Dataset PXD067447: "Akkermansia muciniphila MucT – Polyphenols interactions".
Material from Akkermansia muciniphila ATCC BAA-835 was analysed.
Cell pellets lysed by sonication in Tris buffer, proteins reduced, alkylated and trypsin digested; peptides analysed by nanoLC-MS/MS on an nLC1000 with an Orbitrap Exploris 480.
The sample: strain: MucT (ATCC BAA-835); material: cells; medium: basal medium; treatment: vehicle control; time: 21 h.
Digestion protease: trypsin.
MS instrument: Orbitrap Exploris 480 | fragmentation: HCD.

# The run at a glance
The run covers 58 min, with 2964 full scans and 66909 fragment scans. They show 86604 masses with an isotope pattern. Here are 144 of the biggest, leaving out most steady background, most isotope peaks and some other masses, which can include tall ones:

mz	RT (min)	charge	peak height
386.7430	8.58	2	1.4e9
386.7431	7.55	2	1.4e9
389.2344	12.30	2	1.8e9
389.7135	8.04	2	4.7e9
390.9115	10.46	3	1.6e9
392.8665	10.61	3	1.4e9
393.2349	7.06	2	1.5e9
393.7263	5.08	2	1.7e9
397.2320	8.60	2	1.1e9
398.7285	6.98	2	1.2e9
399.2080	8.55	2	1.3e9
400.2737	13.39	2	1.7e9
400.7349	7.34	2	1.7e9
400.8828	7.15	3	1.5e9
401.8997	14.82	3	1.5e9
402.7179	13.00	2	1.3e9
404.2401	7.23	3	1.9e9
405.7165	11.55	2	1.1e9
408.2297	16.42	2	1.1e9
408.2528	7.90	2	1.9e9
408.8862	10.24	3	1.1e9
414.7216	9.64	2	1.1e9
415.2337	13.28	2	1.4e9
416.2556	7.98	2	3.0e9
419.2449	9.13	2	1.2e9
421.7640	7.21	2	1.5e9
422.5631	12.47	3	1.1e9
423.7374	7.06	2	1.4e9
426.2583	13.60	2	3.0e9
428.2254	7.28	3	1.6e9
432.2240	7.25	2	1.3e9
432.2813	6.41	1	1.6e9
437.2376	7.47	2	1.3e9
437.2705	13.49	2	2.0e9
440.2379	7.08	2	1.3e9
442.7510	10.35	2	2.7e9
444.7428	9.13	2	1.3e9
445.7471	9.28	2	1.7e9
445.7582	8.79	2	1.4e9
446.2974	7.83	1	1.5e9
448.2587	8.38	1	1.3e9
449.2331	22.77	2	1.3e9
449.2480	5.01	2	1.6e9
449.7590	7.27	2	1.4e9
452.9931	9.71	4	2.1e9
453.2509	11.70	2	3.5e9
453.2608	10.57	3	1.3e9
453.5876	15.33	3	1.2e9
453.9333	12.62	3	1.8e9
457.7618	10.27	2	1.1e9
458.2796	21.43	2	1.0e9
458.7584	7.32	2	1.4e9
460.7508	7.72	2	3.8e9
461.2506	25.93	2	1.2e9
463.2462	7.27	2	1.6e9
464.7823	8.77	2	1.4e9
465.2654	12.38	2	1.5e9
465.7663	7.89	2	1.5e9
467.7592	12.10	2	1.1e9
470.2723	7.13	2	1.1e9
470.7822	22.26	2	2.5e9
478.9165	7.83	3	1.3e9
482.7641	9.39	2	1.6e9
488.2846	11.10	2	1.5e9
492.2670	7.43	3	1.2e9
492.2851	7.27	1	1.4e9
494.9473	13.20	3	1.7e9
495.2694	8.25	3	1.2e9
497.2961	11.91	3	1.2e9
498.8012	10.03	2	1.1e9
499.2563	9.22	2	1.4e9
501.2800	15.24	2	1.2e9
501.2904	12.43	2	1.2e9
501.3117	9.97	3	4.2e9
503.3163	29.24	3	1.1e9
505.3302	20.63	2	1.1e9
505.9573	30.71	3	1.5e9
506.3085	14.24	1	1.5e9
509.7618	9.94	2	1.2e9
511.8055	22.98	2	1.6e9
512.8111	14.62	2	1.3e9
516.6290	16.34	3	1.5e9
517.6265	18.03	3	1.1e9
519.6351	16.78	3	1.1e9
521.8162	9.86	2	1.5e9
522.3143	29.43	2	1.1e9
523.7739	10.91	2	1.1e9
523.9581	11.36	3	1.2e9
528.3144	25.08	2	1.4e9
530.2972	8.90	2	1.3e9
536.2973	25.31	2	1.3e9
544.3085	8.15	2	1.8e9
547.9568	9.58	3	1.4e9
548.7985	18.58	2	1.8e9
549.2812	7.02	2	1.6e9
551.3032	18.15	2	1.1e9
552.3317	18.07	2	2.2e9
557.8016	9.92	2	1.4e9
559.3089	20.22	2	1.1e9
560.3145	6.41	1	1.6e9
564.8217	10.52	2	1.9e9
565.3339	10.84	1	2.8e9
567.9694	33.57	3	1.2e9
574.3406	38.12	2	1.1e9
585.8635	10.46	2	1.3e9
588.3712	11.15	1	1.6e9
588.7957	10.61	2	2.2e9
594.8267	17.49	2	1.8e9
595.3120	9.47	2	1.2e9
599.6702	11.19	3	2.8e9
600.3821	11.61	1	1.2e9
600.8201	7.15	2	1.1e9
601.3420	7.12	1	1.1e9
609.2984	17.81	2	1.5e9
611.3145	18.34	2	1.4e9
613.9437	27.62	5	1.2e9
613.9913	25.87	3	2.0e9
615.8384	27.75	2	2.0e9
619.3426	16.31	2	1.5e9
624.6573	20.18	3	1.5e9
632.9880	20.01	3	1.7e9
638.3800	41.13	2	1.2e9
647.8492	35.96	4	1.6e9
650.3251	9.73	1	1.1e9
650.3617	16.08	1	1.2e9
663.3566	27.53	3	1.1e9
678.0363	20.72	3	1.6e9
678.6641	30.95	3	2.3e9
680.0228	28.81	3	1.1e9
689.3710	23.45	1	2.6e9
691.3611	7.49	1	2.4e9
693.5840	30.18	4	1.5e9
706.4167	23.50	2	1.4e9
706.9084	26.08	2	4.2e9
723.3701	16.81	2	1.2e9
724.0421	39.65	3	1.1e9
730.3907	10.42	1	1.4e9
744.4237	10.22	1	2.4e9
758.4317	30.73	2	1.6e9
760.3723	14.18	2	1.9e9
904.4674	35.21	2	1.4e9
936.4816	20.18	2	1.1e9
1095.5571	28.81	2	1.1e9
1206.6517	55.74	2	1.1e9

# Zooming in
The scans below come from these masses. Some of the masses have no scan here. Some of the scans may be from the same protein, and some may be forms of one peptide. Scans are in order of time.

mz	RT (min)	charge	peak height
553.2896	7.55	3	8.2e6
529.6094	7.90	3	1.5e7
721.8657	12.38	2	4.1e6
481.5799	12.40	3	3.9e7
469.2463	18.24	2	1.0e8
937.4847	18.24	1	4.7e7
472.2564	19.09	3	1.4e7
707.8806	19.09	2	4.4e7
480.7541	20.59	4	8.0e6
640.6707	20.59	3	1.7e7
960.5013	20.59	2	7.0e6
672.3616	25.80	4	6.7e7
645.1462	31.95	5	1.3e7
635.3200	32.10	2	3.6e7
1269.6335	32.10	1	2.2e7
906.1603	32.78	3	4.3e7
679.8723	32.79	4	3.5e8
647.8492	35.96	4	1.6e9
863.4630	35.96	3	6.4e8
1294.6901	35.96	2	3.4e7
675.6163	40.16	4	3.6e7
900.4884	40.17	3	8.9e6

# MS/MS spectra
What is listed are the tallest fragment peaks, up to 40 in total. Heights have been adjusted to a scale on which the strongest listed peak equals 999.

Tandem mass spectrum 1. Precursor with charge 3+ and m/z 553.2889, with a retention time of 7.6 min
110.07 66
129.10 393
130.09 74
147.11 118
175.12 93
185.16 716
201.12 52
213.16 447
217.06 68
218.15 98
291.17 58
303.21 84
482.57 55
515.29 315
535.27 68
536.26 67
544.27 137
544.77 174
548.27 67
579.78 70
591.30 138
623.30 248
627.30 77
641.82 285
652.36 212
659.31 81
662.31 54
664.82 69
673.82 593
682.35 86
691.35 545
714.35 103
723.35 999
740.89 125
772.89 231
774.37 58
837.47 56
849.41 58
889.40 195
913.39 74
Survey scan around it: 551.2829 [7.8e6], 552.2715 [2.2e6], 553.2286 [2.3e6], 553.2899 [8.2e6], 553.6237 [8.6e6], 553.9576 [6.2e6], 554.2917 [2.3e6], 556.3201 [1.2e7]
Suggested sequence: IVVTSC(+71.04)M(+15.99)GKHPDRK 0.75
Labelled peaks:
110.07 66 immonium H
129.10 393 y1-H2O+
130.09 74 y1-NH3+
147.11 118 y1+
175.12 93 ?
185.16 716 a2+
201.12 52 internal-VT
213.16 447 b2+
217.06 68 ?
218.15 98 ?
291.17 58 ?
303.21 84 y2+
482.57 55 y12+++
515.29 315 y4+
535.27 68 ?
536.26 67 ?
544.27 137 ?
544.77 174 ?
548.27 67 ?
579.78 70 y9++
591.30 138 y10-CH4SO++
623.30 248 y10++
627.30 77 ?
641.82 285 y11-CH4SO++
652.36 212 y5+
659.31 81 ?
662.31 54 ?
664.82 69 y11-H2O++
673.82 593 y11++
682.35 86 ?
691.35 545 y12-CH4SO++
714.35 103 y12-H2O++
723.35 999 y12++
740.89 125 y13-CH4SO++
772.89 231 y13++
774.37 58 ?
837.47 56 y7+
849.41 58 ?
889.40 195 ?
913.39 74 ?

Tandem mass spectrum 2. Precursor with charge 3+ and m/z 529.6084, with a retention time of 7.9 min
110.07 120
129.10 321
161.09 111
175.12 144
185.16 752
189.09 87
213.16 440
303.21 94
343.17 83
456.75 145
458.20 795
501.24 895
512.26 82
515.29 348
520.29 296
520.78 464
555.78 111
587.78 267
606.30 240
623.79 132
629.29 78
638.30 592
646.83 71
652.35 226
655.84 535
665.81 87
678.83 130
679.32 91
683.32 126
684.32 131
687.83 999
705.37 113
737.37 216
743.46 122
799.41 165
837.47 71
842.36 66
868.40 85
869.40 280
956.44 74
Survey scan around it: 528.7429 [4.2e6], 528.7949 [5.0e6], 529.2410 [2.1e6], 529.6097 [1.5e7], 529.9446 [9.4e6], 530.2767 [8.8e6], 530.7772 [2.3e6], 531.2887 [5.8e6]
Suggested sequence: IVVTSCM(+15.99)GKHPDRK 0.99
Labelled peaks:
110.07 120 immonium H
129.10 321 y1-H2O+
161.09 111 internal-TS-CO
175.12 144 ?
185.16 752 a2+
189.09 87 internal-TS
213.16 440 b2+
303.21 94 y2+
343.17 83 ?
456.75 145 ?
458.20 795 ?
501.24 895 ?
512.26 82 ?
515.29 348 y4+
520.29 296 ?
520.78 464 ?
555.78 111 y10-CH4SO++
587.78 267 y10++
606.30 240 y11-CH4SO++
623.79 132 ?
629.29 78 y11-H2O++
638.30 592 y11++
646.83 71 ?
652.35 226 y5+
655.84 535 y12-CH4SO++
665.81 87 ?
678.83 130 y12-H2O++
679.32 91 y12-NH3++
683.32 126 ?
684.32 131 ?
687.83 999 y12++
705.37 113 y13-CH4SO++
737.37 216 y13++
743.46 122 ?
799.41 165 ?
837.47 71 y7+
842.36 66 ?
868.40 85 ?
869.40 280 ?
956.44 74 ?

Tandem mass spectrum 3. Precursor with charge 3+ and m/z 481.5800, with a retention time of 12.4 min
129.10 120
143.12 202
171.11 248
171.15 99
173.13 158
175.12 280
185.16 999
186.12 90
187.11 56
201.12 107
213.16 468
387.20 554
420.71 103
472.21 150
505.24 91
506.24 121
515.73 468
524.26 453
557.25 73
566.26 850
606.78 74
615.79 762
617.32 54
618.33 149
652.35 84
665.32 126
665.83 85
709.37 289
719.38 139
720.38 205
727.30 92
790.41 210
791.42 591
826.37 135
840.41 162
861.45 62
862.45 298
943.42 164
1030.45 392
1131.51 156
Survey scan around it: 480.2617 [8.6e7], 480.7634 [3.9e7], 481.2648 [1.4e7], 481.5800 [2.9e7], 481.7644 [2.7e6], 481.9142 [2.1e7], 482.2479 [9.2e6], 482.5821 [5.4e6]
Against scan 2, the neutral mass is about 144.09 Da lighter. Recurring here: that scan's b2+. Moved by the same mass, divided by the ion's charge: that scan's y10++ to 515.73 (y9++ here), y11++ to 566.26 (y10++ here), y12++ to 615.79 (y11++ here), y13++ to 665.32 (y12++ here).
Suggested sequence: IVVTSCMGKHPDR 0.99
Labelled peaks:
129.10 120 ?
143.12 202 ?
171.11 248 ?
171.15 99 ?
173.13 158 internal-VT-CO
175.12 280 y1+
185.16 999 a2+
186.12 90 internal-GK
187.11 56 ?
201.12 107 internal-VT
213.16 468 b2+
387.20 554 y3+
420.71 103 y7++
472.21 150 y8++
505.24 91 ?
506.24 121 y4-H2O+
515.73 468 y9++
524.26 453 y4+
557.25 73 y10-H2O++
566.26 850 y10++
606.78 74 y11-H2O++
615.79 762 y11++
617.32 54 ?
618.33 149 ?
652.35 84 y5+
665.32 126 y12++
665.83 85 ?
709.37 289 y6+
719.38 139 ?
720.38 205 ?
727.30 92 ?
790.41 210 ?
791.42 591 ?
826.37 135 ?
840.41 162 y7+
861.45 62 ?
862.45 298 ?
943.42 164 y8+
1030.45 392 y9+
1131.51 156 y10+

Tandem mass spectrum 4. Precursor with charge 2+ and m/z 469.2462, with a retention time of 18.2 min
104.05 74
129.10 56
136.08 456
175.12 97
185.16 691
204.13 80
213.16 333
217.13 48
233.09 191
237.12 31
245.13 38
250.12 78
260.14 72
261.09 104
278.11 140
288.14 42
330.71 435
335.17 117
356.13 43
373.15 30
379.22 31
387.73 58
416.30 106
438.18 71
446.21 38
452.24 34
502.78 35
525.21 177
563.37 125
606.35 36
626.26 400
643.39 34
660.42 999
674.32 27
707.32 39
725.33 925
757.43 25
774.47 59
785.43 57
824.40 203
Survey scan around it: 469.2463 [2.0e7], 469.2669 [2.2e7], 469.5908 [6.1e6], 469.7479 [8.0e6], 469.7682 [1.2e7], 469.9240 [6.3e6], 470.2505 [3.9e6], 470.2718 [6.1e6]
Against scan 3, this peptide measures about 505.24 Da lighter. Shared peaks include scan 3's b2+. Shifted by that mass: that scan's y6+ to 204.13 (y2+ here), y7+ to 335.17 (y3+ here), y8+ to 438.18 (y4+ here), y9+ to 525.21 (y5+ here), y10+ to 626.26 (y6+ here).
Suggested sequence: IVVTSCMGK 0.99
Labelled peaks:
104.05 74 immonium M
129.10 56 y1-H2O+
136.08 456 ?
175.12 97 ?
185.16 691 a2+
204.13 80 y2+
213.16 333 b2+
217.13 48 ?
233.09 191 ?
237.12 31 ?
245.13 38 ?
250.12 78 ?
260.14 72 ?
261.09 104 ?
278.11 140 ?
288.14 42 ?
330.71 435 ?
335.17 117 y3+
356.13 43 ?
373.15 30 ?
379.22 31 ?
387.73 58 ?
416.30 106 ?
438.18 71 y4+
446.21 38 ?
452.24 34 ?
502.78 35 ?
525.21 177 y5+
563.37 125 ?
606.35 36 ?
626.26 400 y6+
643.39 34 ?
660.42 999 ?
674.32 27 ?
707.32 39 y7-H2O+
725.33 925 y7+
757.43 25 ?
774.47 59 ?
785.43 57 ?
824.40 203 y8+
Further peaks fit a co-eluting peptide: YNPFLKR [z=2] - 175.12 [y1+], 278.11 [b2+], 416.30 [y3+], 563.37 [y4+], 660.42 [y5+], 774.47 [y6+]

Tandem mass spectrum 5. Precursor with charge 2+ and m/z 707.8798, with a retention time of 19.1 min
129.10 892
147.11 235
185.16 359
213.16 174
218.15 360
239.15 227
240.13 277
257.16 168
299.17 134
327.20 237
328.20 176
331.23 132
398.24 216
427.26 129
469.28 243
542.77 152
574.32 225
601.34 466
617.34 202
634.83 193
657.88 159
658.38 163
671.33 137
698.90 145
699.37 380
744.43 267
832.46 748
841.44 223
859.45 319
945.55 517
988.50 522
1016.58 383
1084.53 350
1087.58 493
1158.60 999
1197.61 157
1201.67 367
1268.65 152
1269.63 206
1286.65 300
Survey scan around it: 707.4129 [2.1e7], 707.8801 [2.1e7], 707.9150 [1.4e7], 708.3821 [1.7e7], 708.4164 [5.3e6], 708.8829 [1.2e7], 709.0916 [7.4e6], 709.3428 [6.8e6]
Suggested sequence: KQAVEDAVNEIAK 0.99
Labelled peaks:
129.10 892 y1-H2O+
147.11 235 y1+
185.16 359 ?
213.16 174 ?
218.15 360 y2+
239.15 227 b2-H2O+
240.13 277 b2-NH3+
257.16 168 b2+
299.17 134 internal-QAV
327.20 237 ?
328.20 176 b3+
331.23 132 y3+
398.24 216 ?
427.26 129 b4+
469.28 243 ?
542.77 152 b10++
574.32 225 y5+
601.34 466 ?
617.34 202 ?
634.83 193 b12++
657.88 159 ?
658.38 163 ?
671.33 137 b6+
698.90 145 ?
699.37 380 parent-NH3++
744.43 267 y7+
832.46 748 ?
841.44 223 b8+
859.45 319 y8+
945.55 517 ?
988.50 522 y9+
1016.58 383 ?
1084.53 350 b10+
1087.58 493 ?
1158.60 999 y11+
1197.61 157 b11+
1201.67 367 ?
1268.65 152 b12+
1269.63 206 y12-NH3+
1286.65 300 y12+
Further peaks fit a co-eluting peptide: VINAAISKLNSAGR [z=2] - 213.16 [b2+], 327.20 [b3+], 398.24 [b4+], 469.28 [b5+], 617.34 [y6+], 832.46 [y8+], 945.55 [y9+], 1016.58 [y10+], 1201.67 [y12+]

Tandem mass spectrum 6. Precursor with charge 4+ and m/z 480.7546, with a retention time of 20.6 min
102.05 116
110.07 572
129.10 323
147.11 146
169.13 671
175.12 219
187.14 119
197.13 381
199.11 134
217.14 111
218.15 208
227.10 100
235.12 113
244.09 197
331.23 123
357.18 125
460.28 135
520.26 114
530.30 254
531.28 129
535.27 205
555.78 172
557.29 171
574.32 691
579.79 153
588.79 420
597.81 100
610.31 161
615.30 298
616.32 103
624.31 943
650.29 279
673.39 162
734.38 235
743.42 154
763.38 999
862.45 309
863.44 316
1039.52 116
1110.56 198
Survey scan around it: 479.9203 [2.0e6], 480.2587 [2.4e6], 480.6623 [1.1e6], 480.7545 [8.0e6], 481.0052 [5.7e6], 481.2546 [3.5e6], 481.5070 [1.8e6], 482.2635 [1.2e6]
Against scan 5, the neutral mass is about 505.24 Da heavier. Shared peaks include that scan's y1+, y2+, y3+ and y5+.
Suggested sequence: HPDRKQAVEDAVNEIAK 0.99
Labelled peaks:
102.05 116 immonium E
110.07 572 immonium H
129.10 323 y1-H2O+
147.11 146 y1+
169.13 671 ?
175.12 219 ?
187.14 119 ?
197.13 381 ?
199.11 134 ?
217.14 111 ?
218.15 208 y2+
227.10 100 ?
235.12 113 b2+
244.09 197 internal-NE
331.23 123 y3+
357.18 125 internal-NEI
460.28 135 y4+
520.26 114 ?
530.30 254 ?
531.28 129 b9++
535.27 205 ?
555.78 172 ?
557.29 171 y5-NH3+
574.32 691 y5+
579.79 153 b10-H2O++
588.79 420 b10++
597.81 100 ?
610.31 161 ?
615.30 298 b11-H2O++
616.32 103 ?
624.31 943 b11++
650.29 279 ?
673.39 162 y6+
734.38 235 ?
743.42 154 ?
763.38 999 ?
862.45 309 ?
863.44 316 ?
1039.52 116 ?
1110.56 198 ?

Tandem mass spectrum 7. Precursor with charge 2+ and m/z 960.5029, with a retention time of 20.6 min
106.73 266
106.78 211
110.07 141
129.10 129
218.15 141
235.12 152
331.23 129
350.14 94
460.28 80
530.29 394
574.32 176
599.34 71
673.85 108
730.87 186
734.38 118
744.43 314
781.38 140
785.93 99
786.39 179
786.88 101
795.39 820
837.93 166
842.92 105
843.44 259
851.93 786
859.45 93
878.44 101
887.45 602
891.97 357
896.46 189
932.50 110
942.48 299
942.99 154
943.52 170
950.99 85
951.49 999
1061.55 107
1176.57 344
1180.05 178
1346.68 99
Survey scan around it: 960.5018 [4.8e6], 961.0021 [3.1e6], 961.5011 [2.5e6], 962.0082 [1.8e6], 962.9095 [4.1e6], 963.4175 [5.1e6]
Same neutral mass as scan 6, in a different charge state and at about the same time. Recurring here: scan 6's b2+, y2+, y3+, y4+ and y5+.
Suggested sequence: HPDRKQAVEDAVNEIAK 0.99
Labelled peaks:
106.73 266 ?
106.78 211 ?
110.07 141 immonium H
129.10 129 y1-H2O+
218.15 141 y2+
235.12 152 b2+
331.23 129 y3+
350.14 94 b3+
460.28 80 y4+
530.29 394 ?
574.32 176 y5+
599.34 71 ?
673.85 108 b12++
730.87 186 b13++
734.38 118 ?
744.43 314 y7+
781.38 140 ?
785.93 99 y14++
786.39 179 b14-H2O++
786.88 101 b14-NH3++
795.39 820 b14++
837.93 166 ?
842.92 105 b15-H2O++
843.44 259 y15++
851.93 786 b15++
859.45 93 y8+
878.44 101 b16-H2O++
887.45 602 b16++
891.97 357 y16++
896.46 189 ?
932.50 110 b8+
942.48 299 ?
942.99 154 ?
943.52 170 ?
950.99 85 ?
951.49 999 parent-H2O++
1061.55 107 b9+
1176.57 344 b10+
1180.05 178 ?
1346.68 99 b12+

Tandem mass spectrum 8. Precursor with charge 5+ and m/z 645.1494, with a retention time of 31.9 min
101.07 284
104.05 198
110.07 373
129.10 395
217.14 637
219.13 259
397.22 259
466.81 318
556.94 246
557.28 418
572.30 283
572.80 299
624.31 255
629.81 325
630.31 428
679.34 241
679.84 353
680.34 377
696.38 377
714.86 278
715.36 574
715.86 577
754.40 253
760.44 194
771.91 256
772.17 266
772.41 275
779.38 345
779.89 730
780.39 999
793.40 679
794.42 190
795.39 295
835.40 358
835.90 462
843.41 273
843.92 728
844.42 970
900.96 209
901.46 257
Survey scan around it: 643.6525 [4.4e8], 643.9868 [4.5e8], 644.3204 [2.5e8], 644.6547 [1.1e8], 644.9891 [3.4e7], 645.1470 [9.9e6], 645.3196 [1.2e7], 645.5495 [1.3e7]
Suggested sequence: HPDRKQAVEDAVNEIAKITGQKPSVTYAR 0.60
Labelled peaks:
101.07 284 immonium Q
104.05 198 ?
110.07 373 immonium H
129.10 395 ?
217.14 637 ?
219.13 259 ?
397.22 259 y7++
466.81 318 ?
556.94 246 ?
557.28 418 ?
572.30 283 ?
572.80 299 ?
624.31 255 b11++
629.81 325 ?
630.31 428 ?
679.34 241 y6-NH3+
679.84 353 ?
680.34 377 ?
696.38 377 ?
714.86 278 ?
715.36 574 ?
715.86 577 ?
754.40 253 ?
760.44 194 y14++
771.91 256 ?
772.17 266 ?
772.41 275 ?
779.38 345 ?
779.89 730 ?
780.39 999 ?
793.40 679 ?
794.42 190 ?
795.39 295 b14++
835.40 358 ?
835.90 462 ?
843.41 273 b15-NH3++
843.92 728 ?
844.42 970 ?
900.96 209 ?
901.46 257 ?

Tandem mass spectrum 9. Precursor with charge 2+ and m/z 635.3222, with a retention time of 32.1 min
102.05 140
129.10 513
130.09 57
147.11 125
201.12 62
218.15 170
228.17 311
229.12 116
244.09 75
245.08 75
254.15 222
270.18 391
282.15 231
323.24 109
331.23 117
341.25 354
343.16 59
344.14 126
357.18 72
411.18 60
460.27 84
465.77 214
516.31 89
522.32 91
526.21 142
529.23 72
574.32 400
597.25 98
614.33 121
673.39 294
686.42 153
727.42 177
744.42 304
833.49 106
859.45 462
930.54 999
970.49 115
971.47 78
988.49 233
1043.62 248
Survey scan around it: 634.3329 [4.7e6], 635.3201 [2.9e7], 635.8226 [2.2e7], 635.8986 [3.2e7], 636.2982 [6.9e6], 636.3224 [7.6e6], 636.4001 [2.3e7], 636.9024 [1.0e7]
Against scan 5, this peptide measures about 145.12 Da lighter. Recurring here: that scan's y1+, y2+, y3+, y5+, y7+, y8+ and y9+. Shifted by that mass: that scan's b4+ to 282.15 (b3+ here), b6+ to 526.21 (b5+ here).
Suggested sequence: (-17.03)-QAVEDAVNEIAK 0.99
Labelled peaks:
102.05 140 immonium E
129.10 513 y1-H2O+
130.09 57 y1-NH3+
147.11 125 y1+
201.12 62 y2-NH3+
218.15 170 y2+
228.17 311 ?
229.12 116 internal-VE
244.09 75 internal-NE
245.08 75 internal-ED
254.15 222 a3+
270.18 391 ?
282.15 231 b3+
323.24 109 ?
331.23 117 y3+
341.25 354 ?
343.16 59 internal-VNE
344.14 126 internal-VED
357.18 72 internal-NEI
411.18 60 b4+
460.27 84 y4+
465.77 214 ?
516.31 89 ?
522.32 91 ?
526.21 142 b5+
529.23 72 ?
574.32 400 y5+
597.25 98 b6+
614.33 121 ?
673.39 294 y6+
686.42 153 ?
727.42 177 ?
744.42 304 y7+
833.49 106 ?
859.45 462 y8+
930.54 999 ?
970.49 115 y9-H2O+
971.47 78 y9-NH3+
988.49 233 y9+
1043.62 248 ?
Further peaks fit a co-eluting peptide: VKLPFGIAQIGK [z=2] - 228.17 [b2+], 341.25 [b3+], 516.31 [y5+], 686.42 [y7+], 833.49 [y8+], 930.54 [y9+], 1043.62 [y10+]

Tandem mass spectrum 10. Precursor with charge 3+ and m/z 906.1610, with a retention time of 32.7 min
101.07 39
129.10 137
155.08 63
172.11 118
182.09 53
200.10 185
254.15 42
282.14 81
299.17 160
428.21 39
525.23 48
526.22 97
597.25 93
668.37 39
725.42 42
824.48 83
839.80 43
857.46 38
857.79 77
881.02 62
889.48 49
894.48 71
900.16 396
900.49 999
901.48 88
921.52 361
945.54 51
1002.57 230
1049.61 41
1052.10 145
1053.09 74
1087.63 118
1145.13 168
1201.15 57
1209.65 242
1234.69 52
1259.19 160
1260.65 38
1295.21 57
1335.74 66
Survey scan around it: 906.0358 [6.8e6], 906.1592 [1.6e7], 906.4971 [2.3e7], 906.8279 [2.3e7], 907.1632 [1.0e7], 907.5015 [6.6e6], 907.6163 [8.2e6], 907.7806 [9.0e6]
Suggested sequence: QAVEDAVNEIAKITGQKPSVTYARK 0.99
Labelled peaks:
101.07 39 a1+
129.10 137 y1-H2O+
155.08 63 ?
172.11 118 a2+
182.09 53 b2-H2O+
200.10 185 b2+
254.15 42 ?
282.14 81 b3-NH3+
299.17 160 b3+
428.21 39 b4+
525.23 48 b5-H2O+
526.22 97 b5-NH3+
597.25 93 b6-NH3+
668.37 39 y12++
725.42 42 ?
824.48 83 ?
839.80 43 y23+++
857.46 38 ?
857.79 77 ?
881.02 62 y16++
889.48 49 b17-H2O++
894.48 71 ?
900.16 396 parent-H2O+++
900.49 999 parent-NH3+++
901.48 88 ?
921.52 361 y8+
945.54 51 y17++
1002.57 230 y18++
1049.61 41 y9+
1052.10 145 y19++
1053.09 74 ?
1087.63 118 y20++
1145.13 168 y21++
1201.15 57 y22-NH3++
1209.65 242 y22++
1234.69 52 y11+
1259.19 160 y23++
1260.65 38 ?
1295.21 57 ?
1335.74 66 y12+

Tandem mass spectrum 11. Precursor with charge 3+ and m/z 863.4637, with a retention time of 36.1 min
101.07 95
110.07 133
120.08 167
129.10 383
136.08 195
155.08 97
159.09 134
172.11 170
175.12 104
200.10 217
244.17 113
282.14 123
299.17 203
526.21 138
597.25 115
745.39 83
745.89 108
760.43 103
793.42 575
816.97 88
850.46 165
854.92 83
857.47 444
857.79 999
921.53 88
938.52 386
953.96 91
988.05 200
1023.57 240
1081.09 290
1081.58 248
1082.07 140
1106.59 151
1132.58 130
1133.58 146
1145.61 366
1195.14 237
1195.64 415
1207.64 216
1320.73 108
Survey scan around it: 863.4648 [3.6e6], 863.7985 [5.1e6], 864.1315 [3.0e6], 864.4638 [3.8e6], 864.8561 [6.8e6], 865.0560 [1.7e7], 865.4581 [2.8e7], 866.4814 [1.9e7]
Compared with scan 10, this peptide measures about 128.09 Da lighter. Shared peaks include scan 10's b2+ and b3+. Shifted by that mass, divided by the ion's charge: scan 10's y8+ to 793.42 (y7+ here), y9+ to 921.53 (y8+ here), y11+ to 1106.59 (y10+ here), y12+ to 1207.64 (y11+ here), y16++ to 816.97 (y15++ here).
Suggested sequence: QAVEDAVNEIAKITGQKPSVTYAR 0.99
Labelled peaks:
101.07 95 a1+
110.07 133 ?
120.08 167 ?
129.10 383 ?
136.08 195 immonium Y
155.08 97 ?
159.09 134 ?
172.11 170 a2+
175.12 104 y1+
200.10 217 b2+
244.17 113 ?
282.14 123 b3-NH3+
299.17 203 b3+
526.21 138 b5-NH3+
597.25 115 b6-NH3+
745.39 83 ?
745.89 108 ?
760.43 103 y14++
793.42 575 y7+
816.97 88 y15++
850.46 165 ?
854.92 83 ?
857.47 444 parent-H2O+++
857.79 999 parent-NH3+++
921.53 88 y8+
938.52 386 y17++
953.96 91 ?
988.05 200 y18++
1023.57 240 y19++
1081.09 290 y20++
1081.58 248 b21-H2O++
1082.07 140 b21-NH3++
1106.59 151 y10+
1132.58 130 ?
1133.58 146 ?
1145.61 366 y21++
1195.14 237 y22++
1195.64 415 y22++ isotope
1207.64 216 y11+
1320.73 108 y12+

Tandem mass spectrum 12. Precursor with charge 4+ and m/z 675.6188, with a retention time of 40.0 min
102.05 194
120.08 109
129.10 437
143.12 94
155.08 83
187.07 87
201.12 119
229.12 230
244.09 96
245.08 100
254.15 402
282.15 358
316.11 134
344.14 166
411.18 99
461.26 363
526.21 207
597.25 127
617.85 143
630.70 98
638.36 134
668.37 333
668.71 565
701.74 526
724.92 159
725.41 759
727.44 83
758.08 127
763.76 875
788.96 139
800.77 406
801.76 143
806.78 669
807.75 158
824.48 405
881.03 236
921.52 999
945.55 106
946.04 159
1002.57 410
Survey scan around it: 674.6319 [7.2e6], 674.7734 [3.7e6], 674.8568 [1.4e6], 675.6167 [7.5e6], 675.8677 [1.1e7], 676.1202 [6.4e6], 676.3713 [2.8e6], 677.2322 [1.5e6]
Compared with scan 10, this peptide measures about 17.02 Da lighter. Shared peaks include that scan's y8+, y12++, y16++, y17++ and y18++.
Suggested sequence: (-17.03)-QAVEDAVNEIAKITGQKPSVTYARK 0.99
Labelled peaks:
102.05 194 immonium E
120.08 109 ?
129.10 437 y1-H2O+
143.12 94 ?
155.08 83 a2+
187.07 87 internal-DA
201.12 119 internal-VT
229.12 230 internal-VE
244.09 96 internal-NE
245.08 100 internal-ED
254.15 402 a3+
282.15 358 b3+
316.11 134 internal-EDA
344.14 166 internal-VED
411.18 99 b4+
461.26 363 y8++
526.21 207 b5+
597.25 127 b6+
617.85 143 y11++
630.70 98 y17+++
638.36 134 y5+
668.37 333 y12++
668.71 565 y18+++
701.74 526 y19+++
724.92 159 y13++
725.41 759 y20+++
727.44 83 ?
758.08 127 ?
763.76 875 y21+++
788.96 139 y14++
800.77 406 ?
801.76 143 ?
806.78 669 y22+++
807.75 158 ?
824.48 405 y15++
881.03 236 y16++
921.52 999 y8+
945.55 106 y17++
946.04 159 y17++ isotope
1002.57 410 y18++

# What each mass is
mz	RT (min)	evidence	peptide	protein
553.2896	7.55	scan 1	IVVTSC(+71.04)M(+15.99)GKHPDRK (uncertain)	rplE, if the peptide is right
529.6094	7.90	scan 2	IVVTSCM(+15.99)GKHPDRK	rplE
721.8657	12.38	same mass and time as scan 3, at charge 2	IVVTSCMGKHPDR	rplE
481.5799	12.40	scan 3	IVVTSCMGKHPDR	rplE
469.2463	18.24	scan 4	IVVTSCMGK	rplE
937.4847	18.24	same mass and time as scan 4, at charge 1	IVVTSCMGK	rplE
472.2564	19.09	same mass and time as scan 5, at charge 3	KQAVEDAVNEIAK	rplE
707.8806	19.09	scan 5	KQAVEDAVNEIAK	rplE
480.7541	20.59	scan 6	HPDRKQAVEDAVNEIAK	rplE
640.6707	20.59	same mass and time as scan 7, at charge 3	HPDRKQAVEDAVNEIAK	rplE
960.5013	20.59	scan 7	HPDRKQAVEDAVNEIAK	rplE
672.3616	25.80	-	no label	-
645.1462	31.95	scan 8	HPDRKQAVEDAVNEIAKITGQKPSVTYAR (uncertain)	rplE, if the peptide is right
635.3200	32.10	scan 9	(-17.03)-QAVEDAVNEIAK	rplE
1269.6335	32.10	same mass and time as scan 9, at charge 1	(-17.03)-QAVEDAVNEIAK	rplE
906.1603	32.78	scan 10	QAVEDAVNEIAKITGQKPSVTYARK	rplE
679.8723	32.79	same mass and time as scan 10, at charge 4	QAVEDAVNEIAKITGQKPSVTYARK	rplE
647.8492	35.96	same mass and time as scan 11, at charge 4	QAVEDAVNEIAKITGQKPSVTYAR	rplE
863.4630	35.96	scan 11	QAVEDAVNEIAKITGQKPSVTYAR	rplE
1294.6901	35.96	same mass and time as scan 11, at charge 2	QAVEDAVNEIAKITGQKPSVTYAR	rplE
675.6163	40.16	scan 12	(-17.03)-QAVEDAVNEIAKITGQKPSVTYARK	rplE
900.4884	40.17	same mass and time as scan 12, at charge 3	(-17.03)-QAVEDAVNEIAKITGQKPSVTYARK	rplE

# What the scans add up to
- Scans 2, 3, 4, 5, 6, 7, 9, 10, 11 and 12: 8 peptides of Large ribosomal subunit protein uL5 (rplE, B2UQM3). These scans cover residues 36-74 of its 193 residues. Scans 1 and 8 may belong here too.